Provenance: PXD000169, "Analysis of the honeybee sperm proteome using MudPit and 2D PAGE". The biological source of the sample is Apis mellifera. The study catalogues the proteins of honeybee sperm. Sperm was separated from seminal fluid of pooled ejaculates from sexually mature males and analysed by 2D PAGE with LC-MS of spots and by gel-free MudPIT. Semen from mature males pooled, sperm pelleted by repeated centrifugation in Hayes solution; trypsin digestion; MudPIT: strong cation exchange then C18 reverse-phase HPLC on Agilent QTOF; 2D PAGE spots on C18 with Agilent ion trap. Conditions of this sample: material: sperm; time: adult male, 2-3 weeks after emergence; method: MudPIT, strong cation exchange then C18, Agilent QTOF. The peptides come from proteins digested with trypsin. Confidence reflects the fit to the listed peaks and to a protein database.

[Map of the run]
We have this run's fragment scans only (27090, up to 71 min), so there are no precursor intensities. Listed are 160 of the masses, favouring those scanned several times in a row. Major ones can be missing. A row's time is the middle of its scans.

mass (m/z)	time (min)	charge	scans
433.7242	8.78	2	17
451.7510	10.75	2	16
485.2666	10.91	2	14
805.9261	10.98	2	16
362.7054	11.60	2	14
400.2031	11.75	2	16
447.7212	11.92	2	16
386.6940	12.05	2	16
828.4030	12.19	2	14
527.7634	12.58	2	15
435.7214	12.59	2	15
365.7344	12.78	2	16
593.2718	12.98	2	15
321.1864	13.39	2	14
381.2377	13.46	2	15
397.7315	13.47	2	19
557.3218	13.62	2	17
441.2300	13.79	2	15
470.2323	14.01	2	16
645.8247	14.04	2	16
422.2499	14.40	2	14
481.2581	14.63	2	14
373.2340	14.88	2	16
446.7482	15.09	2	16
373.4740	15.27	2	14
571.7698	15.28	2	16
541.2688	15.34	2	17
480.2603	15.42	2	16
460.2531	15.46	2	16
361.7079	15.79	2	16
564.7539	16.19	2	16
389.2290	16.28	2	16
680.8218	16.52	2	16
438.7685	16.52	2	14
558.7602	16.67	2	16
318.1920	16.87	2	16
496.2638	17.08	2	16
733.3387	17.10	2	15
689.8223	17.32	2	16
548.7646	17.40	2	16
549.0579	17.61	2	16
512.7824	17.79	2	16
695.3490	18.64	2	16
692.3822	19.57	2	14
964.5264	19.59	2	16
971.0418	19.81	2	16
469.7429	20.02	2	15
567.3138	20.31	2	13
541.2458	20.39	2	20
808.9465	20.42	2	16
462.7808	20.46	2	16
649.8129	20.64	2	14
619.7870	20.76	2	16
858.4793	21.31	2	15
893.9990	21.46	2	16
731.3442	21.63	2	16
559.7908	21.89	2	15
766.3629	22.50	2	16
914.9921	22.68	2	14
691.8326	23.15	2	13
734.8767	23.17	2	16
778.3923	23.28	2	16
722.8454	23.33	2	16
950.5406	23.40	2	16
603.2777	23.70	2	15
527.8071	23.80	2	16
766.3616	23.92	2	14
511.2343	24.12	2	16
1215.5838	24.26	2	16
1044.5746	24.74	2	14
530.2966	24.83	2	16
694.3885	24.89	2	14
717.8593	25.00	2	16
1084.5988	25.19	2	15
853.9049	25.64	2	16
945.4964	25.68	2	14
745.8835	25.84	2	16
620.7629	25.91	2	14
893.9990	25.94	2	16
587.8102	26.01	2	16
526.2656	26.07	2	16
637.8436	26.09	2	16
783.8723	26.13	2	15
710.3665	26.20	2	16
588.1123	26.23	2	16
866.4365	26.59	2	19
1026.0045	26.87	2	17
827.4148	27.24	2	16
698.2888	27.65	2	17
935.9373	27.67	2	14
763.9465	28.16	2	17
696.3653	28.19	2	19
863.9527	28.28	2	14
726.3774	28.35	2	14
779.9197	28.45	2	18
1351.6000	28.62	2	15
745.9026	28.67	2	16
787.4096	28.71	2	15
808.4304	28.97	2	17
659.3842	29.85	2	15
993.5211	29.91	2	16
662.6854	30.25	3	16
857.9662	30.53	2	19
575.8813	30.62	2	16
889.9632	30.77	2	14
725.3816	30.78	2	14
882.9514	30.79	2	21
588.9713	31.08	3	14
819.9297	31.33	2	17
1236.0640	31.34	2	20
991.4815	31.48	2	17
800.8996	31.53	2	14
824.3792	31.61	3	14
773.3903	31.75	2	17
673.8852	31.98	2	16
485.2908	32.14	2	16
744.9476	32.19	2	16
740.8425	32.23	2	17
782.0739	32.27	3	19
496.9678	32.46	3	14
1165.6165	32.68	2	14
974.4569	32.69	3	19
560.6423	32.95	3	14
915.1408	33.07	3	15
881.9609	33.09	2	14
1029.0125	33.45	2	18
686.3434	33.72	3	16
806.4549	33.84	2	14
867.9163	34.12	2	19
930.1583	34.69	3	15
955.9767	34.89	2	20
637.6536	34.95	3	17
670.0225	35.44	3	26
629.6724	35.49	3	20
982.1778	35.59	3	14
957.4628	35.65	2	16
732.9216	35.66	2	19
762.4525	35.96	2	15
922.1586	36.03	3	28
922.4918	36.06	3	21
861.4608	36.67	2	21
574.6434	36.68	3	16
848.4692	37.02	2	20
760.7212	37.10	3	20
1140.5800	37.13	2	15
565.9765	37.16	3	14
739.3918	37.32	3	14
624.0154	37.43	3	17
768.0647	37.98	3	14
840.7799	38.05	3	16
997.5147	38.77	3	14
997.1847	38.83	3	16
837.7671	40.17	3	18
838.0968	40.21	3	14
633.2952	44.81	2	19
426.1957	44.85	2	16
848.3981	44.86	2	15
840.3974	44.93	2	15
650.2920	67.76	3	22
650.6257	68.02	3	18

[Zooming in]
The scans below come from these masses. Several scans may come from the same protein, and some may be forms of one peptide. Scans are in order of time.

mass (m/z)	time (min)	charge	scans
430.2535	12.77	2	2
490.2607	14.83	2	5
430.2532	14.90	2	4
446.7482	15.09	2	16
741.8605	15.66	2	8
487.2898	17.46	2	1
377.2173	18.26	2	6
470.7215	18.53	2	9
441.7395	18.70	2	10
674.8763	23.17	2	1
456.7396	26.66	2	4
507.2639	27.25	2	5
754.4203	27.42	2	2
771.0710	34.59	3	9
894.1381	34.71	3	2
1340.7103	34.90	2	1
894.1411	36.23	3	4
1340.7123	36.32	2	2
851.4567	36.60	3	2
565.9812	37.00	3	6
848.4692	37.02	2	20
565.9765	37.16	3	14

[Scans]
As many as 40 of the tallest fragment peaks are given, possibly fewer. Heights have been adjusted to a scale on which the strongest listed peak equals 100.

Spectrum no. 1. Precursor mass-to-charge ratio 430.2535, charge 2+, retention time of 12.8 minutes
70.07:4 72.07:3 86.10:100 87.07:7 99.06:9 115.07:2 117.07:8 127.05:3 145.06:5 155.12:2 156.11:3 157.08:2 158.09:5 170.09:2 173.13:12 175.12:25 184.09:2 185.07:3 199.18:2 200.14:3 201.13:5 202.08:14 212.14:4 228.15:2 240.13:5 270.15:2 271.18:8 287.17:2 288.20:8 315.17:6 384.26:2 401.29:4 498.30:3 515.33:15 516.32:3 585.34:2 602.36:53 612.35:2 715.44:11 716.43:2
Call: GSLSNILR - 0.99
Ions assigned:
70.07 4 ?
72.07 3 ?
86.10 100 imm L/I
87.07 7 ?
99.06 9 ?
115.07 2 ?
117.07 8 a2
127.05 3 b2-H2O
145.06 5 b2
155.12 2 ?
156.11 3 ?
157.08 2 ?
158.09 5 y1-NH3
170.09 2 ?
173.13 12 ?
175.12 25 y1
184.09 2 ?
185.07 3 ?
199.18 2 ?
200.14 3 ?
201.13 5 ?
202.08 14 int(SN)
212.14 4 ?
228.15 2 ?
240.13 5 b3-H2O
270.15 2 ?
271.18 8 y2-NH3
287.17 2 ?
288.20 8 y2
315.17 6 int(LSN)
384.26 2 y3-NH3
401.29 4 y3
498.30 3 y4-NH3
515.33 15 y4
516.32 3 ?
585.34 2 y5-NH3
602.36 53 y5
612.35 2 ?
715.44 11 y6
716.43 2 ?

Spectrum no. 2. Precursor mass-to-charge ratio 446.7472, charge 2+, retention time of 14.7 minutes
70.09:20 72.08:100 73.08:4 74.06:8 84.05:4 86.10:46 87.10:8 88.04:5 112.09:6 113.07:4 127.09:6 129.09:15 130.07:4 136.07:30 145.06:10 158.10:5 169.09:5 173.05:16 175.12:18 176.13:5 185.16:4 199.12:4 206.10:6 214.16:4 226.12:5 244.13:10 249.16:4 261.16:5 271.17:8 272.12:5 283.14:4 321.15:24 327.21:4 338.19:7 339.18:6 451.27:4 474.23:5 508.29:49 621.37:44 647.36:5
Call: DGVLGLYR - 0.99
Ions assigned:
70.09 20 ?
72.08 100 imm V
73.08 4 imm V iso1
74.06 8 ?
84.05 4 ?
86.10 46 imm L/I
87.10 8 ?
88.04 5 a1
112.09 6 imm R-NH3
113.07 4 ?
127.09 6 ?
129.09 15 ?
130.07 4 ?
136.07 30 imm Y
145.06 10 a2
158.10 5 ?
169.09 5 ?
173.05 16 b2
175.12 18 y1
176.13 5 ?
185.16 4 ?
199.12 4 ?
206.10 6 ?
214.16 4 ?
226.12 5 ?
244.13 10 a3
249.16 4 ?
261.16 5 ?
271.17 8 ?
272.12 5 b3
283.14 4 ?
321.15 24 y2-NH3
327.21 4 int(GVLG)
338.19 7 y2
339.18 6 ?
451.27 4 y3
474.23 5 ?
508.29 49 y4
621.37 44 y5
647.36 5 ?

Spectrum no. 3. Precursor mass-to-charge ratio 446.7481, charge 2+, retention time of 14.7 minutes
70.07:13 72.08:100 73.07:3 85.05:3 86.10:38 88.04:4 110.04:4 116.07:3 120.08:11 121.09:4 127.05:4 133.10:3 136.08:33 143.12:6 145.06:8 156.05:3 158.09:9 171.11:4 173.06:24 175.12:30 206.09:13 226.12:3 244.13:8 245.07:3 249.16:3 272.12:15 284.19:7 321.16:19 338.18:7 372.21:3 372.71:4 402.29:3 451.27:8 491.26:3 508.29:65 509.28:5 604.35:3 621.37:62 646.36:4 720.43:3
Same precursor as scan 2 and at about the same time. Recurring here: that scan's b2, b3, y1, y2, y3, y4 and y5.
Call: DGVLGLYR - 0.99
Ions assigned:
70.07 13 ?
72.08 100 imm V
73.07 3 ?
85.05 3 ?
86.10 38 imm L/I
88.04 4 a1
110.04 4 ?
116.07 3 ?
120.08 11 ?
121.09 4 ?
127.05 4 ?
133.10 3 ?
136.08 33 imm Y
143.12 6 int(LG-CO)
145.06 8 a2
156.05 3 ?
158.09 9 y1-NH3
171.11 4 int(LG)
173.06 24 b2
175.12 30 y1
206.09 13 ?
226.12 3 ?
244.13 8 a3
245.07 3 ?
249.16 3 ?
272.12 15 b3
284.19 7 int(LGL)
321.16 19 y2-NH3
338.18 7 y2
372.21 3 ?
372.71 4 ?
402.29 3 ?
451.27 8 y3
491.26 3 y4-NH3
508.29 65 y4
509.28 5 y4 iso1
604.35 3 y5-NH3
621.37 62 y5
646.36 4 ?
720.43 3 y6

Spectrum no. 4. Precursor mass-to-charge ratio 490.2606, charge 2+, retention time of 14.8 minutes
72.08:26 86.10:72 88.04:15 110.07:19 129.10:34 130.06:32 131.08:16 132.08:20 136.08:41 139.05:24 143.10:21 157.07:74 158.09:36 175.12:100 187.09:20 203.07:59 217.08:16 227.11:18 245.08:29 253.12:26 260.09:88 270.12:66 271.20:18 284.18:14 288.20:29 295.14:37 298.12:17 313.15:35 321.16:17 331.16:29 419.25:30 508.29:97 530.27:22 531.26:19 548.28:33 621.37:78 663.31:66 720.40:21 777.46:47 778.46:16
Compared with scan 3, the neutral mass is about 87.02 Da heavier. Recurring here: scan 3's y1, y4 and y5. Moved by the same mass: that scan's b2 to 260.09 (b3 here).
Call: SDGVLGLYR - 0.99
Ions assigned:
72.08 26 imm V
86.10 72 imm L/I
88.04 15 imm D
110.07 19 ?
129.10 34 ?
130.06 32 ?
131.08 16 ?
132.08 20 ?
136.08 41 imm Y
139.05 24 ?
143.10 21 ?
157.07 74 ?
158.09 36 y1-NH3
175.12 100 y1
187.09 20 ?
203.07 59 b2
217.08 16 ?
227.11 18 ?
245.08 29 ?
253.12 26 ?
260.09 88 b3
270.12 66 ?
271.20 18 ?
284.18 14 ?
288.20 29 ?
295.14 37 ?
298.12 17 ?
313.15 35 ?
321.16 17 y2-NH3
331.16 29 ?
419.25 30 ?
508.29 97 y4
530.27 22 ?
531.26 19 ?
548.28 33 ?
621.37 78 y5
663.31 66 ?
720.40 21 ?
777.46 47 y7
778.46 16 y7 iso1

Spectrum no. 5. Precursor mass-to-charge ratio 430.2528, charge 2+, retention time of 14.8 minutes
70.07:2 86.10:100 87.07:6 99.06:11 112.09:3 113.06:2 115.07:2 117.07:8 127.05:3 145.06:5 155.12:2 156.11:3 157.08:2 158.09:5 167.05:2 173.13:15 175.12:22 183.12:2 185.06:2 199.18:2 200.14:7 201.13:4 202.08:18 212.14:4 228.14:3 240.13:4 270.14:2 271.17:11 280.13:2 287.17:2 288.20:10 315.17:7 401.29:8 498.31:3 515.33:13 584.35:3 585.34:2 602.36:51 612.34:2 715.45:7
Same precursor as scan 1, but 2 min later. Recurring here: scan 1's b2, y1, y2, y3, y4, y5 and y6.
Call: GSLSNILR - 0.99
Ions assigned:
70.07 2 ?
86.10 100 imm L/I
87.07 6 ?
99.06 11 ?
112.09 3 imm R-NH3
113.06 2 ?
115.07 2 ?
117.07 8 a2
127.05 3 b2-H2O
145.06 5 b2
155.12 2 ?
156.11 3 ?
157.08 2 ?
158.09 5 y1-NH3
167.05 2 ?
173.13 15 int(SL-CO)
175.12 22 y1
183.12 2 int(SL-H2O)
185.06 2 ?
199.18 2 ?
200.14 7 ?
201.13 4 int(SL)
202.08 18 int(SN)
212.14 4 ?
228.14 3 ?
240.13 4 b3-H2O
270.14 2 ?
271.17 11 y2-NH3
280.13 2 ?
287.17 2 ?
288.20 10 y2
315.17 7 int(LSN)
401.29 8 y3
498.31 3 y4-NH3
515.33 13 y4
584.35 3 y5-H2O
585.34 2 y5-NH3
602.36 51 y5
612.34 2 ?
715.45 7 y6

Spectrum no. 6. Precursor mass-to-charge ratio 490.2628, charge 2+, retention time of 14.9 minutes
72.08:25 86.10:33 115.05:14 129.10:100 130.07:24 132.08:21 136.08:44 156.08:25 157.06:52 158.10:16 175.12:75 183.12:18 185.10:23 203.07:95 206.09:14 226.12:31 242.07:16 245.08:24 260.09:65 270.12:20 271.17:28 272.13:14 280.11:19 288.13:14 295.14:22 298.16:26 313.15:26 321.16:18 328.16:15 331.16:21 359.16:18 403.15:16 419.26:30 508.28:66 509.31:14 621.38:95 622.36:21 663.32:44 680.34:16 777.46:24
Same precursor as scan 4 and at about the same time. Recurring here: scan 4's b2, b3, y1, y4, y5 and y7.
Call: SDGVLGLYR - 0.99
Ions assigned:
72.08 25 imm V
86.10 33 imm L/I
115.05 14 ?
129.10 100 ?
130.07 24 ?
132.08 21 ?
136.08 44 imm Y
156.08 25 ?
157.06 52 ?
158.10 16 ?
175.12 75 y1
183.12 18 ?
185.10 23 ?
203.07 95 b2
206.09 14 ?
226.12 31 ?
242.07 16 ?
245.08 24 ?
260.09 65 b3
270.12 20 ?
271.17 28 ?
272.13 14 int(DGV)
280.11 19 ?
288.13 14 ?
295.14 22 ?
298.16 26 ?
313.15 26 ?
321.16 18 y2-NH3
328.16 15 ?
331.16 21 a4
359.16 18 b4
403.15 16 ?
419.26 30 ?
508.28 66 y4
509.31 14 ?
621.38 95 y5
622.36 21 ?
663.32 44 ?
680.34 16 ?
777.46 24 y7

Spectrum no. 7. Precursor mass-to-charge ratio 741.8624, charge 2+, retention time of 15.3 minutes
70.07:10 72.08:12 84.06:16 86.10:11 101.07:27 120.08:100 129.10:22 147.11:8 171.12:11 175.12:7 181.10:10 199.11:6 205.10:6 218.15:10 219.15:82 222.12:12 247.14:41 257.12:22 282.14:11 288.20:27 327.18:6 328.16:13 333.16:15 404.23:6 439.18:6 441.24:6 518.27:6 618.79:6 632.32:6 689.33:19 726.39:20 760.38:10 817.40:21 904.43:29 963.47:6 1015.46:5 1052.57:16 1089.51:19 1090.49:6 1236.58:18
Call: unidentified

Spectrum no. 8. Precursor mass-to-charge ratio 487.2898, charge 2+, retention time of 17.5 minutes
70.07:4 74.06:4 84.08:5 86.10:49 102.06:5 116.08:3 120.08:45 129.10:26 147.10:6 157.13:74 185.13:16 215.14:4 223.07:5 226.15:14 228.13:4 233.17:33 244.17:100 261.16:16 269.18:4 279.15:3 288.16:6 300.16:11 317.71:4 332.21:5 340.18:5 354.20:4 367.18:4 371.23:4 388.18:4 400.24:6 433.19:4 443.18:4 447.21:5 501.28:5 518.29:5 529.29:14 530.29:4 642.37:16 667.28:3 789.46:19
Call: ALFLEGVPK - 0.99
Ions assigned:
70.07 4 imm P
74.06 4 ?
84.08 5 imm K-NH3
86.10 49 imm L/I
102.06 5 ?
116.08 3 ?
120.08 45 imm F
129.10 26 y1-H2O
147.10 6 ?
157.13 74 a2
185.13 16 b2
215.14 4 ?
223.07 5 ?
226.15 14 y2-H2O
228.13 4 ?
233.17 33 int(LF-CO)
244.17 100 y2
261.16 16 int(LF)
269.18 4 ?
279.15 3 ?
288.16 6 ?
300.16 11 int(LEG)
317.71 4 ?
332.21 5 b3
340.18 5 ?
354.20 4 ?
367.18 4 ?
371.23 4 ?
388.18 4 ?
400.24 6 y4
433.19 4 ?
443.18 4 ?
447.21 5 ?
501.28 5 ?
518.29 5 ?
529.29 14 y5
530.29 4 ?
642.37 16 y6
667.28 3 ?
789.46 19 y7

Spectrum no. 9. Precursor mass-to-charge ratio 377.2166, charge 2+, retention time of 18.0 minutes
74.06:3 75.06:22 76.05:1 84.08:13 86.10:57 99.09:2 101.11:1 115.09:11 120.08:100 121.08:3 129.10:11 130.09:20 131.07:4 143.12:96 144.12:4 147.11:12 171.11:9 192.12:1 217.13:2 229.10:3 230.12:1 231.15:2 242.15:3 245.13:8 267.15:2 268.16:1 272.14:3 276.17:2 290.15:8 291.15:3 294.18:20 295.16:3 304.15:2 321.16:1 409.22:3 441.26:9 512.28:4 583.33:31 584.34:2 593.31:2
Call: GIAAFFK - 0.99
Ions assigned:
74.06 3 ?
75.06 22 ?
76.05 1 ?
84.08 13 imm K-NH3
86.10 57 imm L/I
99.09 2 ?
101.11 1 imm K
115.09 11 ?
120.08 100 imm F
121.08 3 ?
129.10 11 y1-H2O
130.09 20 y1-NH3
131.07 4 ?
143.12 96 a2
144.12 4 a2 iso1
147.11 12 y1
171.11 9 b2
192.12 1 ?
217.13 2 ?
229.10 3 ?
230.12 1 ?
231.15 2 ?
242.15 3 b3
245.13 8 ?
267.15 2 ?
268.16 1 ?
272.14 3 ?
276.17 2 y2-H2O
290.15 8 int(AAF)
291.15 3 int(AAF) iso1
294.18 20 y2
295.16 3 ?
304.15 2 ?
321.16 1 ?
409.22 3 ?
441.26 9 y3
512.28 4 y4
583.33 31 y5
584.34 2 y5 iso1
593.31 2 ?

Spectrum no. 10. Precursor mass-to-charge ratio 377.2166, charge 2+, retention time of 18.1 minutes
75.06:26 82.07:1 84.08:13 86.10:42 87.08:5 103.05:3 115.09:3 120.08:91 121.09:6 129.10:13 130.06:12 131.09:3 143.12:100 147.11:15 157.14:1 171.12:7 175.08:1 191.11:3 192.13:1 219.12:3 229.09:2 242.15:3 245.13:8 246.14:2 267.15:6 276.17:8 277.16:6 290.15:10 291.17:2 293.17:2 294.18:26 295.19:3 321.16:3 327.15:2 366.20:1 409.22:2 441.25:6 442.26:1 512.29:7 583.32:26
Same precursor as scan 9 and at about the same time. Shared peaks include scan 9's b2, b3, y1, y2, y3, y4 and y5.
Call: GIAAFFK - 0.99
Ions assigned:
75.06 26 ?
82.07 1 ?
84.08 13 imm K-NH3
86.10 42 imm L/I
87.08 5 ?
103.05 3 ?
115.09 3 ?
120.08 91 imm F
121.09 6 ?
129.10 13 y1-H2O
130.06 12 ?
131.09 3 ?
143.12 100 a2
147.11 15 y1
157.14 1 ?
171.12 7 b2
175.08 1 ?
191.11 3 ?
192.13 1 ?
219.12 3 int(AF)
229.09 2 ?
242.15 3 b3
245.13 8 ?
246.14 2 ?
267.15 6 ?
276.17 8 y2-H2O
277.16 6 ?
290.15 10 int(AAF)
291.17 2 ?
293.17 2 ?
294.18 26 y2
295.19 3 y2 iso1
321.16 3 ?
327.15 2 ?
366.20 1 ?
409.22 2 ?
441.25 6 y3
442.26 1 ?
512.29 7 y4
583.32 26 y5

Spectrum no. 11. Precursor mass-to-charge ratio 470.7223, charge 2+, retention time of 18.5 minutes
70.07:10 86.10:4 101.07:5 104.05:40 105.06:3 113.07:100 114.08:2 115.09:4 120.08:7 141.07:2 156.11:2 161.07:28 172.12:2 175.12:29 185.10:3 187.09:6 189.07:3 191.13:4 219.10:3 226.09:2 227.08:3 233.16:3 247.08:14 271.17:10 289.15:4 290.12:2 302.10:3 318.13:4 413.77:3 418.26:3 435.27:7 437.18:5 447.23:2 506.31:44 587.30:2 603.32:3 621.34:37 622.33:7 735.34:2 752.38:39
Call: GMMDAFIR - 0.99
Ions assigned:
70.07 10 ?
86.10 4 imm L/I
101.07 5 ?
104.05 40 imm M
105.06 3 ?
113.07 100 ?
114.08 2 ?
115.09 4 ?
120.08 7 imm F
141.07 2 ?
156.11 2 ?
161.07 28 a2
172.12 2 ?
175.12 29 y1
185.10 3 ?
187.09 6 ?
189.07 3 b2
191.13 4 ?
219.10 3 ?
226.09 2 ?
227.08 3 ?
233.16 3 ?
247.08 14 int(MD)
271.17 10 y2-NH3
289.15 4 ?
290.12 2 ?
302.10 3 b3-H2O
318.13 4 ?
413.77 3 ?
418.26 3 ?
435.27 7 y3
437.18 5 ?
447.23 2 ?
506.31 44 y4
587.30 2 ?
603.32 3 y5-H2O
621.34 37 y5
622.33 7 y5 iso1
735.34 2 ?
752.38 39 y6

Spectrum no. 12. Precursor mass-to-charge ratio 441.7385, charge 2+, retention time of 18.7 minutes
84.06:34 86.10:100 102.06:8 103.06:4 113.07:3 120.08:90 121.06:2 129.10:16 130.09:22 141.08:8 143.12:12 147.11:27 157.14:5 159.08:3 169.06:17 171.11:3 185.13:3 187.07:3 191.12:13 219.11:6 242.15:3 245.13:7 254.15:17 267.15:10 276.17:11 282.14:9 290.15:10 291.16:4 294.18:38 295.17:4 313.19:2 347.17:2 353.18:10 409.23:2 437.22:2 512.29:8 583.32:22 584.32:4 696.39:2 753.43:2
Against scan 9, this peptide measures about 129.04 Da heavier. The peaks in common include that scan's y1, y2, y4 and y5.
Call: EGIAAFFK - 0.99
Ions assigned:
84.06 34 ?
86.10 100 imm L/I
102.06 8 a1
103.06 4 ?
113.07 3 ?
120.08 90 imm F
121.06 2 ?
129.10 16 y1-H2O
130.09 22 y1-NH3
141.08 8 ?
143.12 12 int(GI-CO)
147.11 27 y1
157.14 5 ?
159.08 3 a2
169.06 17 b2-H2O
171.11 3 int(GI)
185.13 3 int(IA)
187.07 3 b2
191.12 13 int(AF-CO)
219.11 6 int(AF)
242.15 3 int(GIA)
245.13 7 ?
254.15 17 ?
267.15 10 ?
276.17 11 y2-H2O
282.14 9 b3-H2O
290.15 10 int(AAF)
291.16 4 ?
294.18 38 y2
295.17 4 ?
313.19 2 int(GIAA)
347.17 2 ?
353.18 10 b4-H2O
409.23 2 ?
437.22 2 int(AAFF)
512.29 8 y4
583.32 22 y5
584.32 4 y5 iso1
696.39 2 y6
753.43 2 y7

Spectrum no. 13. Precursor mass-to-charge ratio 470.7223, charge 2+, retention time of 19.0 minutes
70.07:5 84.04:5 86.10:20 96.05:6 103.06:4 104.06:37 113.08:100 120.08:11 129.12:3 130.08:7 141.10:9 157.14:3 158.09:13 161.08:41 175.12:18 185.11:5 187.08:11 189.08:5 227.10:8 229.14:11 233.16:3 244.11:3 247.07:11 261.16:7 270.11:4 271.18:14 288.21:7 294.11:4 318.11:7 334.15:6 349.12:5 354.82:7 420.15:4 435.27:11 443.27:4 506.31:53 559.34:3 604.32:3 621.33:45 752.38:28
The same precursor as scan 11 and at about the same time. Recurring here: that scan's y1, y3, y4, y5 and y6.
Call: GMMDAFIR - 0.99
Ions assigned:
70.07 5 ?
84.04 5 ?
86.10 20 imm L/I
96.05 6 ?
103.06 4 ?
104.06 37 ?
113.08 100 ?
120.08 11 imm F
129.12 3 imm R
130.08 7 ?
141.10 9 ?
157.14 3 ?
158.09 13 y1-NH3
161.08 41 a2
175.12 18 y1
185.11 5 ?
187.08 11 ?
189.08 5 ?
227.10 8 ?
229.14 11 ?
233.16 3 int(FI-CO)
244.11 3 ?
247.07 11 int(MD)
261.16 7 int(FI)
270.11 4 ?
271.18 14 y2-NH3
288.21 7 ?
294.11 4 ?
318.11 7 int(MDA)
334.15 6 ?
349.12 5 ?
354.82 7 ?
420.15 4 ?
435.27 11 y3
443.27 4 ?
506.31 53 y4
559.34 3 ?
604.32 3 ?
621.33 45 y5
752.38 28 y6

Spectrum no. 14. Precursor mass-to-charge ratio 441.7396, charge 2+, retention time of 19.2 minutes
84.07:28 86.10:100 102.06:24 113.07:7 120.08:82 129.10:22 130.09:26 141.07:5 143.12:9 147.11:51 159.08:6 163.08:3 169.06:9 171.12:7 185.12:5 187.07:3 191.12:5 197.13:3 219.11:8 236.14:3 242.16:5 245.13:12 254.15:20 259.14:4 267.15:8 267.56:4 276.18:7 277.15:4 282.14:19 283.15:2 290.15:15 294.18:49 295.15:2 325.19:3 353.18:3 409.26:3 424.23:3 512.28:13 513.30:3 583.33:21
Same precursor as scan 12 and at about the same time. Recurring here: scan 12's b2, y1, y2, y4 and y5.
Call: EGIAAFFK - 0.99
Ions assigned:
84.07 28 ?
86.10 100 ?
102.06 24 a1
113.07 7 ?
120.08 82 imm F
129.10 22 y1-H2O
130.09 26 y1-NH3
141.07 5 ?
143.12 9 int(GI-CO)
147.11 51 y1
159.08 6 a2
163.08 3 ?
169.06 9 b2-H2O
171.12 7 int(GI)
185.12 5 ?
187.07 3 b2
191.12 5 int(AF-CO)
197.13 3 ?
219.11 8 int(AF)
236.14 3 ?
242.16 5 ?
245.13 12 ?
254.15 20 ?
259.14 4 ?
267.15 8 ?
267.56 4 ?
276.18 7 y2-H2O
277.15 4 y2-NH3
282.14 19 b3-H2O
283.15 2 ?
290.15 15 int(AAF)
294.18 49 y2
295.15 2 ?
325.19 3 ?
353.18 3 b4-H2O
409.26 3 ?
424.23 3 b5-H2O
512.28 13 y4
513.30 3 ?
583.33 21 y5

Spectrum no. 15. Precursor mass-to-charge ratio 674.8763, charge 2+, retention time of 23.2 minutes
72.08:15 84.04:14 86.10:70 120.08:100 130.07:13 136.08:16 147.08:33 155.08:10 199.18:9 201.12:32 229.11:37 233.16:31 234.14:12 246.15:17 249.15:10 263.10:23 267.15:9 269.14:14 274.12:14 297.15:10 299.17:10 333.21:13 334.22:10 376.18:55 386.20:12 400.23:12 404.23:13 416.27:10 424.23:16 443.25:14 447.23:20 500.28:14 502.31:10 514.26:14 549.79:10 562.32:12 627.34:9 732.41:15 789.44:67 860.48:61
Call: IDFLAGGISAAVSK - 0.99
Ions assigned:
72.08 15 imm V
84.04 14 ?
86.10 70 ?
120.08 100 ?
130.07 13 ?
136.08 16 ?
147.08 33 ?
155.08 10 ?
199.18 9 ?
201.12 32 a2
229.11 37 b2
233.16 31 ?
234.14 12 y2
246.15 17 ?
249.15 10 ?
263.10 23 ?
267.15 9 ?
269.14 14 ?
274.12 14 ?
297.15 10 ?
299.17 10 int(LAGG)
333.21 13 y3
334.22 10 ?
376.18 55 b3
386.20 12 ?
400.23 12 ?
404.23 13 ?
416.27 10 ?
424.23 16 ?
443.25 14 ?
447.23 20 int(DFLA)
500.28 14 ?
502.31 10 ?
514.26 14 ?
549.79 10 ?
562.32 12 y6
627.34 9 ?
732.41 15 y8
789.44 67 y9
860.48 61 y10

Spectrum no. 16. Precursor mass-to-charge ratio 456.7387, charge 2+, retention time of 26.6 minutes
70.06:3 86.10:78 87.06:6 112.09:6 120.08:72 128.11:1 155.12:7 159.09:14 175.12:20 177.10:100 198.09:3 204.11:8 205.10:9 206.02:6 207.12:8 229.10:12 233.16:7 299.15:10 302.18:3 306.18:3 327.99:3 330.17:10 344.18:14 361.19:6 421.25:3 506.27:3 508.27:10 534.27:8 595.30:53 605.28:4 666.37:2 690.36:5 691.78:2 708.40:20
Call: GFLSFWR - 0.99
Ions assigned:
70.06 3 ?
86.10 78 imm L/I
87.06 6 ?
112.09 6 ?
120.08 72 imm F
128.11 1 ?
155.12 7 ?
159.09 14 imm W
175.12 20 y1
177.10 100 a2
198.09 3 ?
204.11 8 ?
205.10 9 b2
206.02 6 ?
207.12 8 ?
229.10 12 ?
233.16 7 ?
299.15 10 ?
302.18 3 ?
306.18 3 ?
327.99 3 ?
330.17 10 ?
344.18 14 ?
361.19 6 y2
421.25 3 ?
506.27 3 ?
508.27 10 y3
534.27 8 b5-H2O
595.30 53 y4
605.28 4 ?
666.37 2 ?
690.36 5 y5-H2O
691.78 2 ?
708.40 20 ?

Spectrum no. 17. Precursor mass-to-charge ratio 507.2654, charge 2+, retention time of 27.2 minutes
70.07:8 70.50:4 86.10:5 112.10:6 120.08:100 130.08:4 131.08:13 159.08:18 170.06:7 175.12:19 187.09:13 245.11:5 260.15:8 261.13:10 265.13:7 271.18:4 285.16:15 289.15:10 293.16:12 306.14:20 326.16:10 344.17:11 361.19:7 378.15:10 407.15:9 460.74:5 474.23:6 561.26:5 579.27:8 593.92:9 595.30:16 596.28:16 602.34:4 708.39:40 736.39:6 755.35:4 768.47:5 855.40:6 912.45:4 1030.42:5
Relative to scan 16, the neutral mass is about 101.05 Da heavier. Recurring here: scan 16's y1, y2 and y4. Moved by the same mass: scan 16's b2 to 306.14 (b3 here).
Call: TGFLSFWR - 0.99
Ions assigned:
70.07 8 ?
70.50 4 ?
86.10 5 ?
112.10 6 ?
120.08 100 imm F
130.08 4 ?
131.08 13 a2
159.08 18 ?
170.06 7 ?
175.12 19 y1
187.09 13 ?
245.11 5 ?
260.15 8 ?
261.13 10 ?
265.13 7 ?
271.18 4 ?
285.16 15 ?
289.15 10 y4-H2O++
293.16 12 ?
306.14 20 b3
326.16 10 ?
344.17 11 y2-NH3
361.19 7 y2
378.15 10 ?
407.15 9 ?
460.74 5 ?
474.23 6 ?
561.26 5 ?
579.27 8 ?
593.92 9 ?
595.30 16 y4
596.28 16 ?
602.34 4 ?
708.39 40 y5
736.39 6 ?
755.35 4 ?
768.47 5 ?
855.40 6 ?
912.45 4 y7
1030.42 5 ?

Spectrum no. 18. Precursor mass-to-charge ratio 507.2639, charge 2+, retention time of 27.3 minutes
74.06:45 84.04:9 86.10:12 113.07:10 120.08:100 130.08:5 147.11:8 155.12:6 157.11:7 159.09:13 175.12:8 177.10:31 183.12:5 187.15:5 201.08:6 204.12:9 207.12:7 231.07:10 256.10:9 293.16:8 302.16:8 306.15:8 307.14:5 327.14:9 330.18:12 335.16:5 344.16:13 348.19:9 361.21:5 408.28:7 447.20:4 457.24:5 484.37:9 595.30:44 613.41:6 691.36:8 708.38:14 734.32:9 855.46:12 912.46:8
The same precursor as scan 17 and at about the same time. Shared peaks include scan 17's b3, y1, y4, y5 and y7.
Call: TGFLSFWR - 0.99
Ions assigned:
74.06 45 a1
84.04 9 ?
86.10 12 imm L/I
113.07 10 ?
120.08 100 imm F
130.08 5 ?
147.11 8 ?
155.12 6 ?
157.11 7 y1-H2O
159.09 13 imm W
175.12 8 y1
177.10 31 ?
183.12 5 ?
187.15 5 ?
201.08 6 ?
204.12 9 ?
207.12 7 ?
231.07 10 ?
256.10 9 ?
293.16 8 ?
302.16 8 ?
306.15 8 b3
307.14 5 ?
327.14 9 ?
330.18 12 ?
335.16 5 ?
344.16 13 y2-NH3
348.19 9 ?
361.21 5 y2
408.28 7 ?
447.20 4 ?
457.24 5 ?
484.37 9 ?
595.30 44 y4
613.41 6 ?
691.36 8 y5-NH3
708.38 14 y5
734.32 9 ?
855.46 12 y6
912.46 8 y7

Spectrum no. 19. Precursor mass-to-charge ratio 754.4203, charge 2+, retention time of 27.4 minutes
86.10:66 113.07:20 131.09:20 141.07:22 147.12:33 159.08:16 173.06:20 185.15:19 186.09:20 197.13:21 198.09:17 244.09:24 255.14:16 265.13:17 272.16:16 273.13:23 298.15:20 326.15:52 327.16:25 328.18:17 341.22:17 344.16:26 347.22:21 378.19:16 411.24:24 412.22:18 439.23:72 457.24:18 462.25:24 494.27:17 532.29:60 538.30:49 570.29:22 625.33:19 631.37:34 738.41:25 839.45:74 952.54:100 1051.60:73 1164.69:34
Call: GTGGALVLTLYDSIK - 0.99
Ions assigned:
86.10 66 imm L/I
113.07 20 ?
131.09 20 a2
141.07 22 b2-H2O
147.12 33 y1
159.08 16 b2
173.06 20 ?
185.15 19 ?
186.09 20 int(GGA)
197.13 21 ?
198.09 17 b3-H2O
244.09 24 ?
255.14 16 ?
265.13 17 ?
272.16 16 ?
273.13 23 b4
298.15 20 ?
326.15 52 b5-H2O
327.16 25 ?
328.18 17 ?
341.22 17 int(GALV)
344.16 26 b5
347.22 21 y3
378.19 16 ?
411.24 24 ?
412.22 18 ?
439.23 72 b6-H2O
457.24 18 b6
462.25 24 y4
494.27 17 ?
532.29 60 ?
538.30 49 b7-H2O
570.29 22 ?
625.33 19 y5
631.37 34 ?
738.41 25 y6
839.45 74 y7
952.54 100 y8
1051.60 73 y9
1164.69 34 y10

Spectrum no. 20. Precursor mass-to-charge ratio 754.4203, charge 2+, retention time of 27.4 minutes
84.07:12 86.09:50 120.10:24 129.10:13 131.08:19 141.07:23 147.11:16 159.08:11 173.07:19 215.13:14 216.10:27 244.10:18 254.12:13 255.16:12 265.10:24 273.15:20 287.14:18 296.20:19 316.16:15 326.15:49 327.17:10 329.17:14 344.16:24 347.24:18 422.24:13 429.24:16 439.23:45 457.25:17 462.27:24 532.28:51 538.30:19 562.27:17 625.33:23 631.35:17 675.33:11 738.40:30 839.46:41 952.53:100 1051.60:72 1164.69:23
The same precursor as scan 19 and at about the same time. Shared peaks include scan 19's b6, y1, y5, y6, y7, y8, y9 and y10.
Call: GTGGALVLTLYDSIK - 0.99
Ions assigned:
84.07 12 ?
86.09 50 imm L/I
120.10 24 ?
129.10 13 ?
131.08 19 a2
141.07 23 b2-H2O
147.11 16 y1
159.08 11 b2
173.07 19 ?
215.13 14 ?
216.10 27 b3
244.10 18 ?
254.12 13 ?
255.16 12 ?
265.10 24 ?
273.15 20 ?
287.14 18 int(TGGA)
296.20 19 ?
316.16 15 a5
326.15 49 b5-H2O
327.17 10 ?
329.17 14 ?
344.16 24 b5
347.24 18 y3
422.24 13 ?
429.24 16 ?
439.23 45 b6-H2O
457.25 17 b6
462.27 24 y4
532.28 51 ?
538.30 19 b7-H2O
562.27 17 ?
625.33 23 y5
631.35 17 ?
675.33 11 ?
738.40 30 y6
839.46 41 y7
952.53 100 y8
1051.60 72 y9
1164.69 23 y10

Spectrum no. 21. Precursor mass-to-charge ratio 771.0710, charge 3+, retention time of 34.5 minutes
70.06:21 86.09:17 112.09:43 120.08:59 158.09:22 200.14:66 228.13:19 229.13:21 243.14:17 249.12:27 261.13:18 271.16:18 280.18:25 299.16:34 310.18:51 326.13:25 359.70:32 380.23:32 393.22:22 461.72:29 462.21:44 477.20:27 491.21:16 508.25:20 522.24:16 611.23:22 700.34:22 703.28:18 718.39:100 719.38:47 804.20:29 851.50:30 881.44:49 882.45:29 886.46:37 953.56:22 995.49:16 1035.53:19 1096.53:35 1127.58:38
Call: NLASGGAAGATSLLFVYPLDFAR - 0.90
Ions assigned:
70.06 21 imm P
86.09 17 ?
112.09 43 imm R-NH3
120.08 59 imm F
158.09 22 y1-NH3
200.14 66 a2
228.13 19 b2
229.13 21 y2-NH3
243.14 17 ?
249.12 27 ?
261.13 18 ?
271.16 18 ?
280.18 25 ?
299.16 34 b3
310.18 51 ?
326.13 25 ?
359.70 32 y6++
380.23 32 ?
393.22 22 y3
461.72 29 ?
462.21 44 ?
477.20 27 ?
491.21 16 y4-NH3
508.25 20 y4
522.24 16 ?
611.23 22 ?
700.34 22 ?
703.28 18 ?
718.39 100 y6
719.38 47 ?
804.20 29 ?
851.50 30 ?
881.44 49 y7
882.45 29 y7 iso1
886.46 37 ?
953.56 22 ?
995.49 16 ?
1035.53 19 ?
1096.53 35 ?
1127.58 38 y9

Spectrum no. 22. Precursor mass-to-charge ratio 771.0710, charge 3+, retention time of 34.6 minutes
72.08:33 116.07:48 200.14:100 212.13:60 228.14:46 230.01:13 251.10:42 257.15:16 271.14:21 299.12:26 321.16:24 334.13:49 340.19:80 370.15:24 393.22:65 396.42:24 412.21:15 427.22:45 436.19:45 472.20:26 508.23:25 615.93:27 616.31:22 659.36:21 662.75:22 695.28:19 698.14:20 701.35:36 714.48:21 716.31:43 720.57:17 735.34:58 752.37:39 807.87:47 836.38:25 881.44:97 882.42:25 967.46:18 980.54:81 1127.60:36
The same precursor as scan 21 and at about the same time. Shared peaks include that scan's y3, y7 and y9.
Call: NLASGGAAGATSLLFVYPLDFAR - 0.60
Ions assigned:
72.08 33 ?
116.07 48 ?
200.14 100 a2
212.13 60 ?
228.14 46 b2
230.01 13 ?
251.10 42 ?
257.15 16 ?
271.14 21 int(AAGA)
299.12 26 ?
321.16 24 ?
334.13 49 ?
340.19 80 ?
370.15 24 ?
393.22 65 y3
396.42 24 ?
412.21 15 ?
427.22 45 ?
436.19 45 ?
472.20 26 ?
508.23 25 ?
615.93 27 ?
616.31 22 ?
659.36 21 ?
662.75 22 ?
695.28 19 ?
698.14 20 ?
701.35 36 y6-NH3
714.48 21 ?
716.31 43 ?
720.57 17 ?
735.34 58 ?
752.37 39 b10-H2O
807.87 47 ?
836.38 25 ?
881.44 97 y7
882.42 25 ?
967.46 18 ?
980.54 81 y8
1127.60 36 y9

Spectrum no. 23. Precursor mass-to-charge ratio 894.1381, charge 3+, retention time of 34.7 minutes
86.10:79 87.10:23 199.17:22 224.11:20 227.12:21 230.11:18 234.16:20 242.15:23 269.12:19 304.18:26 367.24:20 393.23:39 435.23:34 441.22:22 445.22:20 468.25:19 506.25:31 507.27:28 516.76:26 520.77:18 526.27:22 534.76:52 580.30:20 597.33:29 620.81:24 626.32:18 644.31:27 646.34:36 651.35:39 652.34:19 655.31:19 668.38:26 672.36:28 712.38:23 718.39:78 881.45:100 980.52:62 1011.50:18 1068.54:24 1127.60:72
Compared with scan 21, this peptide measures about 369.20 Da heavier. Recurring here: scan 21's y3, y6, y7 and y9. Shifted by that mass: scan 21's b2 to 597.33 (b6 here).
Call: QLAGNLASGGAAGATSLLFVYPLDFAR - 0.90
Ions assigned:
86.10 79 imm L/I
87.10 23 ?
199.17 22 ?
224.11 20 ?
227.12 21 ?
230.11 18 int(GAT)
234.16 20 ?
242.15 23 b2
269.12 19 ?
304.18 26 ?
367.24 20 ?
393.23 39 y3
435.23 34 ?
441.22 22 y7++
445.22 20 ?
468.25 19 ?
506.25 31 ?
507.27 28 int(FVYP)
516.76 26 ?
520.77 18 ?
526.27 22 ?
534.76 52 ?
580.30 20 b6-NH3
597.33 29 b6
620.81 24 ?
626.32 18 ?
644.31 27 ?
646.34 36 ?
651.35 39 b7-NH3
652.34 19 ?
655.31 19 ?
668.38 26 b7
672.36 28 ?
712.38 23 y12-NH3++
718.39 78 y6
881.45 100 y7
980.52 62 y8
1011.50 18 b12
1068.54 24 b13
1127.60 72 y9

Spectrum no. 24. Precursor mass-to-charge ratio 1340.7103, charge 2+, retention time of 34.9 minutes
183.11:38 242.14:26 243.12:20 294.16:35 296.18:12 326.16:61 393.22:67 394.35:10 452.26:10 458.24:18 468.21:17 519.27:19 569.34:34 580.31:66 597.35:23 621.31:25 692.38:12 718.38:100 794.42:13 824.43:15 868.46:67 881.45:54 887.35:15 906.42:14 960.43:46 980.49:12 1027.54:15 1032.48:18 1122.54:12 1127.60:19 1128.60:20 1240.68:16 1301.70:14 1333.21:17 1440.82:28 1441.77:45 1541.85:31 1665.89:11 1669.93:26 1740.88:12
Same neutral mass as scan 23, in a different charge state and at about the same time. Shared peaks include scan 23's b2, y3, y6, y7 and y9.
Call: QLAGNLASGGAAGATSLLFVYPLDFAR - 0.99
Ions assigned:
183.11 38 ?
242.14 26 b2
243.12 20 ?
294.16 35 ?
296.18 12 ?
326.16 61 ?
393.22 67 y3
394.35 10 ?
452.26 10 ?
458.24 18 ?
468.21 17 ?
519.27 19 ?
569.34 34 a6
580.31 66 b6-NH3
597.35 23 b6
621.31 25 y5
692.38 12 ?
718.38 100 y6
794.42 13 b9-H2O
824.43 15 ?
868.46 67 ?
881.45 54 y7
887.35 15 ?
906.42 14 ?
960.43 46 ?
980.49 12 y8
1027.54 15 ?
1032.48 18 ?
1122.54 12 b14-NH3
1127.60 19 y9
1128.60 20 y9 iso1
1240.68 16 y10
1301.70 14 ?
1333.21 17 ?
1440.82 28 y12
1441.77 45 ?
1541.85 31 y13
1665.89 11 ?
1669.93 26 y15
1740.88 12 y16

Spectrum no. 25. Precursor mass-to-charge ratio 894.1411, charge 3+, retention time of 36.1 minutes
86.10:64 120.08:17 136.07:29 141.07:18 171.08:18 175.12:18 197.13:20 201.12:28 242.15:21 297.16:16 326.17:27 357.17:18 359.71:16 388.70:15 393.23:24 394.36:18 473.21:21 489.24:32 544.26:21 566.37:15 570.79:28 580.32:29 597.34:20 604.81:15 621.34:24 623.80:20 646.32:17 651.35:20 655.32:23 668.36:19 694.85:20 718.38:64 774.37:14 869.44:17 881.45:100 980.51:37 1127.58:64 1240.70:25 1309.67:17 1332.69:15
The same neutral mass as scan 24, in a different charge state. Shared peaks include that scan's b6, y6, y7, y9 and y10.
Call: QLAGNLASGGAAGATSLLFVYPLDFAR - 0.90
Ions assigned:
86.10 64 imm L/I
120.08 17 ?
136.07 29 imm Y
141.07 18 ?
171.08 18 ?
175.12 18 y1
197.13 20 ?
201.12 28 int(SL)
242.15 21 b2
297.16 16 ?
326.17 27 int(PLD)
357.17 18 ?
359.71 16 y6++
388.70 15 ?
393.23 24 y3
394.36 18 ?
473.21 21 ?
489.24 32 ?
544.26 21 ?
566.37 15 ?
570.79 28 ?
580.32 29 b6-NH3
597.34 20 b6
604.81 15 ?
621.34 24 y5
623.80 20 ?
646.32 17 ?
651.35 20 b7-NH3
655.32 23 ?
668.36 19 b7
694.85 20 ?
718.38 64 y6
774.37 14 ?
869.44 17 b10
881.45 100 y7
980.51 37 y8
1127.58 64 y9
1240.70 25 y10
1309.67 17 b16-H2O
1332.69 15 ?

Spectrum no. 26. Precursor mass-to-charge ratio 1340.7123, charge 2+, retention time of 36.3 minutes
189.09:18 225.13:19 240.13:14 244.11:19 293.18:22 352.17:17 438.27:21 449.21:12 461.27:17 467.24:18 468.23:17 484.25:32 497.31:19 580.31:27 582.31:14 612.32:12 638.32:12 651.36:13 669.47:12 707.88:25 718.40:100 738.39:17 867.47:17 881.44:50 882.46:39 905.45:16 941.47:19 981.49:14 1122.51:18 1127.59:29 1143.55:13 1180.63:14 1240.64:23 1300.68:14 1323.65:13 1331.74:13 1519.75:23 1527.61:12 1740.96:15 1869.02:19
The same neutral mass as scan 23, at another charge, but 2 min later. Recurring here: scan 23's y6, y7 and y9.
Call: QLAGNLASGGAAGATSLLFVYPLDFAR - 0.90
Ions assigned:
189.09 18 int(TS)
225.13 19 b2-NH3
240.13 14 ?
244.11 19 ?
293.18 22 ?
352.17 17 ?
438.27 21 ?
449.21 12 ?
461.27 17 ?
467.24 18 b5-NH3
468.23 17 ?
484.25 32 b5
497.31 19 ?
580.31 27 b6-NH3
582.31 14 ?
612.32 12 ?
638.32 12 ?
651.36 13 b7-NH3
669.47 12 ?
707.88 25 ?
718.40 100 y6
738.39 17 b8-NH3
867.47 17 ?
881.44 50 y7
882.46 39 ?
905.45 16 ?
941.47 19 ?
981.49 14 ?
1122.51 18 ?
1127.59 29 y9
1143.55 13 ?
1180.63 14 ?
1240.64 23 b15
1300.68 14 ?
1323.65 13 ?
1331.74 13 prec-H2O++
1519.75 23 ?
1527.61 12 ?
1740.96 15 y16
1869.02 19 y18

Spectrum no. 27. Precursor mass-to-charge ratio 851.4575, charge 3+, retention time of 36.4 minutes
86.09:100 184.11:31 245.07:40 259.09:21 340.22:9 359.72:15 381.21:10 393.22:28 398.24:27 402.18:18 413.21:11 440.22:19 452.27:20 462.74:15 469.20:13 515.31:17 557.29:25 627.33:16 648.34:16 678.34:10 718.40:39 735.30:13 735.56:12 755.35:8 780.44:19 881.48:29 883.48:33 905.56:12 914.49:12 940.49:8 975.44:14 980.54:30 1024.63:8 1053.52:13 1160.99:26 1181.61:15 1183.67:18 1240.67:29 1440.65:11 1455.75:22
Compared with scan 23, this peptide measures about 128.04 Da lighter. Shared peaks include scan 23's y3, y6 and y8. Shifted by that mass: scan 23's b12 to 883.48 (b11 here), b13 to 940.49 (b12 here).
Call: LAGNLASGGAAGATSLLFVYPLDFAR - 0.90
Ions assigned:
86.09 100 a1
184.11 31 ?
245.07 40 ?
259.09 21 ?
340.22 9 ?
359.72 15 ?
381.21 10 ?
393.22 28 y3
398.24 27 ?
402.18 18 ?
413.21 11 ?
440.22 19 ?
452.27 20 b5-NH3
462.74 15 ?
469.20 13 ?
515.31 17 ?
557.29 25 ?
627.33 16 b7
648.34 16 ?
678.34 10 ?
718.40 39 y6
735.30 13 ?
735.56 12 ?
755.35 8 ?
780.44 19 ?
881.48 29 y7
883.48 33 b11
905.56 12 ?
914.49 12 ?
940.49 8 b12
975.44 14 ?
980.54 30 y8
1024.63 8 ?
1053.52 13 ?
1160.99 26 ?
1181.61 15 b15-H2O
1183.67 18 ?
1240.67 29 y10
1440.65 11 ?
1455.75 22 ?

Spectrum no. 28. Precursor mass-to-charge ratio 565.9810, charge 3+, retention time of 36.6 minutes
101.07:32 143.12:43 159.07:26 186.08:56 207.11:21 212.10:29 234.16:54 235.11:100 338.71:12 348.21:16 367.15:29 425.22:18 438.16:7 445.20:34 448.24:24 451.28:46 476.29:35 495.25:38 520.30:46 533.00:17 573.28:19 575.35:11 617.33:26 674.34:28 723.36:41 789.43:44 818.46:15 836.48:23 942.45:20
Call: SFLIDFLAGGISAAVSK - 0.90
Ions assigned:
101.07 32 ?
143.12 43 ?
159.07 26 ?
186.08 56 int(AGG)
207.11 21 a2
212.10 29 ?
234.16 54 ?
235.11 100 b2
338.71 12 ?
348.21 16 ?
367.15 29 ?
425.22 18 ?
438.16 7 ?
445.20 34 ?
448.24 24 ?
451.28 46 ?
476.29 35 ?
495.25 38 ?
520.30 46 ?
533.00 17 ?
573.28 19 ?
575.35 11 ?
617.33 26 ?
674.34 28 ?
723.36 41 b6
789.43 44 y9
818.46 15 b7-H2O
836.48 23 b7
942.45 20 ?

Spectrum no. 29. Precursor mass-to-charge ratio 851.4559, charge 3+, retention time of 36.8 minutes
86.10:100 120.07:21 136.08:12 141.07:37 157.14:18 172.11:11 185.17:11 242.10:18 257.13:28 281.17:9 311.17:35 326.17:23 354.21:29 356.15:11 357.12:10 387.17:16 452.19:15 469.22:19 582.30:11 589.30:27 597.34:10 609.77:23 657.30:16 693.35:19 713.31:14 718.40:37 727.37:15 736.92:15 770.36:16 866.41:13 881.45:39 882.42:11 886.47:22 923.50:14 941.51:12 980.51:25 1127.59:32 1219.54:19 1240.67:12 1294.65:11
Compared with scan 23, the neutral mass is about 128.05 Da lighter. Shared peaks include that scan's y6, y7, y8 and y9.
Call: LAGNLASGGAAGATSLLFVYPLDFAR - 0.60
Ions assigned:
86.10 100 imm L/I
120.07 21 ?
136.08 12 ?
141.07 37 ?
157.14 18 a2
172.11 11 ?
185.17 11 ?
242.10 18 ?
257.13 28 ?
281.17 9 ?
311.17 35 y5++
326.17 23 int(PLD)
354.21 29 ?
356.15 11 ?
357.12 10 ?
387.17 16 ?
452.19 15 ?
469.22 19 ?
582.30 11 ?
589.30 27 ?
597.34 10 ?
609.77 23 ?
657.30 16 ?
693.35 19 ?
713.31 14 ?
718.40 37 y6
727.37 15 ?
736.92 15 ?
770.36 16 ?
866.41 13 ?
881.45 39 y7
882.42 11 ?
886.47 22 ?
923.50 14 ?
941.51 12 ?
980.51 25 y8
1127.59 32 y9
1219.54 19 ?
1240.67 12 y10
1294.65 11 ?

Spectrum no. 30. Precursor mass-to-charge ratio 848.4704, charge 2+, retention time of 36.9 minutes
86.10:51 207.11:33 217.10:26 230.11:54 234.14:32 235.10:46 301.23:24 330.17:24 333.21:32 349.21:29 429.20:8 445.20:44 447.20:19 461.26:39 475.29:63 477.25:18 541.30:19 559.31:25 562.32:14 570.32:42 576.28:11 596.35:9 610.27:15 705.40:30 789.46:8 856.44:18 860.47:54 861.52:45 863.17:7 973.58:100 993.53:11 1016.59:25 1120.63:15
Against scan 15, the neutral mass is about 347.19 Da heavier. Recurring here: scan 15's y2, y3, y6 and y10.
Call: SFLIDFLAGGISAAVSK - 0.99
Ions assigned:
86.10 51 ?
207.11 33 a2
217.10 26 b2-H2O
230.11 54 int(SAA)
234.14 32 y2
235.10 46 b2
301.23 24 ?
330.17 24 b3-H2O
333.21 32 y3
349.21 29 ?
429.20 8 ?
445.20 44 ?
447.20 19 ?
461.26 39 b4
475.29 63 y5
477.25 18 ?
541.30 19 ?
559.31 25 ?
562.32 14 y6
570.32 42 ?
576.28 11 b5
596.35 9 ?
610.27 15 ?
705.40 30 ?
789.46 8 y9
856.44 18 ?
860.47 54 y10
861.52 45 ?
863.17 7 ?
973.58 100 y11
993.53 11 ?
1016.59 25 ?
1120.63 15 y12

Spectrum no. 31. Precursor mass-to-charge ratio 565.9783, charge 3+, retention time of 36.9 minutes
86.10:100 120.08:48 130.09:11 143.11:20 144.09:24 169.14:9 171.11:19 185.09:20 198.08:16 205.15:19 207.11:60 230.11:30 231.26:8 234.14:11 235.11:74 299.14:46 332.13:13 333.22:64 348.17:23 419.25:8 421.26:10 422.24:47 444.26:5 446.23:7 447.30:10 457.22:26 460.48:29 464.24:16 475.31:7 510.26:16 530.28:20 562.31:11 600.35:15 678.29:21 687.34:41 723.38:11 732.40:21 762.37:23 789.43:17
The same precursor as scan 28 and at about the same time. The peaks in common include that scan's b2, b6 and y9.
Call: SFLIDFLAGGISAAVSK - 0.99
Ions assigned:
86.10 100 imm L/I
120.08 48 imm F
130.09 11 y1-NH3
143.11 20 int(GI-CO)
144.09 24 ?
169.14 9 ?
171.11 19 int(GI)
185.09 20 ?
198.08 16 ?
205.15 19 ?
207.11 60 a2
230.11 30 int(SAA)
231.26 8 ?
234.14 11 y2
235.11 74 b2
299.14 46 ?
332.13 13 ?
333.22 64 y3
348.17 23 ?
419.25 8 ?
421.26 10 ?
422.24 47 y10-NH3++
444.26 5 ?
446.23 7 ?
447.30 10 ?
457.22 26 ?
460.48 29 ?
464.24 16 ?
475.31 7 y5
510.26 16 ?
530.28 20 ?
562.31 11 y6
600.35 15 ?
678.29 21 ?
687.34 41 ?
723.38 11 b6
732.40 21 y8
762.37 23 ?
789.43 17 y9

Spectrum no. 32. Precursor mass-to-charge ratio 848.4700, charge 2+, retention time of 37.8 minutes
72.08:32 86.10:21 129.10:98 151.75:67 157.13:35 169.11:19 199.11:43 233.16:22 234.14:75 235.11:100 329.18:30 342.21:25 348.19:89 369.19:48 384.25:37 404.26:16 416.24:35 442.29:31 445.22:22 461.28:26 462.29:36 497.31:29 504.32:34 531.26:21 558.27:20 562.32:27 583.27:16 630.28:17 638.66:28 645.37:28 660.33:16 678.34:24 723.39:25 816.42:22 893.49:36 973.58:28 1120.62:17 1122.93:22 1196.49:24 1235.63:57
Same precursor as scan 30. The peaks in common include that scan's b2, y2, y6, y11 and y12.
Call: SFLIDFLAGGISAAVSK - 0.99
Ions assigned:
72.08 32 ?
86.10 21 imm L/I
129.10 98 y1-H2O
151.75 67 ?
157.13 35 ?
169.11 19 ?
199.11 43 ?
233.16 22 ?
234.14 75 y2
235.11 100 b2
329.18 30 int(GISA)
342.21 25 int(LID)
348.19 89 b3
369.19 48 ?
384.25 37 ?
404.26 16 y4
416.24 35 ?
442.29 31 ?
445.22 22 ?
461.28 26 b4
462.29 36 ?
497.31 29 ?
504.32 34 ?
531.26 21 ?
558.27 20 b5-H2O
562.32 27 y6
583.27 16 ?
630.28 17 ?
638.66 28 ?
645.37 28 ?
660.33 16 ?
678.34 24 ?
723.39 25 b6
816.42 22 ?
893.49 36 ?
973.58 28 y11
1120.62 17 y12
1122.93 22 ?
1196.49 24 ?
1235.63 57 y13

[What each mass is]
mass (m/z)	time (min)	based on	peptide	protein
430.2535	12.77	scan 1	GSLSNILR	ADP/ATP translocase (A0A7M7TFH8)
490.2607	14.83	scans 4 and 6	SDGVLGLYR	ADP/ATP translocase (A0A7M7TFH8)
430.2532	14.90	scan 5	GSLSNILR	ADP/ATP translocase (A0A7M7TFH8)
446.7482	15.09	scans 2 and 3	DGVLGLYR	ADP/ATP translocase (A0A7M7TFH8)
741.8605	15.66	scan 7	unknown	-
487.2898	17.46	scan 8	ALFLEGVPK	ADP/ATP translocase (A0A7M7TFH8)
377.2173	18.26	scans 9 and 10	GIAAFFK	ADP/ATP translocase (A0A7M7TFH8)
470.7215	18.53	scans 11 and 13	GMMDAFIR	ADP/ATP translocase (A0A7M7TFH8)
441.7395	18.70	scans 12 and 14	EGIAAFFK	ADP/ATP translocase (A0A7M7TFH8)
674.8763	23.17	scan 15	IDFLAGGISAAVSK	ADP/ATP translocase (A0A7M7TFH8)
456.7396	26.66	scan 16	GFLSFWR	ADP/ATP translocase (A0A7M7TFH8)
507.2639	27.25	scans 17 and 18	TGFLSFWR	ADP/ATP translocase (A0A7M7TFH8)
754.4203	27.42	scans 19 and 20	GTGGALVLTLYDSIK	ADP/ATP translocase (A0A7M7TFH8)
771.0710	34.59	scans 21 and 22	NLASGGAAGATSLLFVYPLDFAR	ADP/ATP translocase (A0A7M7TFH8)
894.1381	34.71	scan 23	QLAGNLASGGAAGATSLLFVYPLDFAR	ADP/ATP translocase (A0A7M7TFH8)
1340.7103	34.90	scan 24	QLAGNLASGGAAGATSLLFVYPLDFAR	ADP/ATP translocase (A0A7M7TFH8)
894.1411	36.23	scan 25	QLAGNLASGGAAGATSLLFVYPLDFAR	ADP/ATP translocase (A0A7M7TFH8)
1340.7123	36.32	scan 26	QLAGNLASGGAAGATSLLFVYPLDFAR	ADP/ATP translocase (A0A7M7TFH8)
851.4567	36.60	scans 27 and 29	LAGNLASGGAAGATSLLFVYPLDFAR	ADP/ATP translocase (A0A7M7TFH8)
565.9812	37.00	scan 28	SFLIDFLAGGISAAVSK	ADP/ATP translocase (A0A7M7TFH8)
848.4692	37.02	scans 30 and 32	SFLIDFLAGGISAAVSK	ADP/ATP translocase (A0A7M7TFH8)
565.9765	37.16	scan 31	SFLIDFLAGGISAAVSK	ADP/ATP translocase (A0A7M7TFH8)

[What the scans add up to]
- Scans 1, 2, 3, 4, 5, 6, 8, 9, 10, 11, 12, 13, 14, 15, 16, 17, 18, 19, 20, 21, 23, 24, 25, 26, 27, 28, 30, 31 and 32: 15 peptides of ADP/ATP translocase (551337, A0A7M7TFH8). These scans cover residues 6-22, 52-59, 64-71, 96-104, 110-136, 164-172 and 262-292 of its 312 residues. Scans 22 and 29 may belong here too.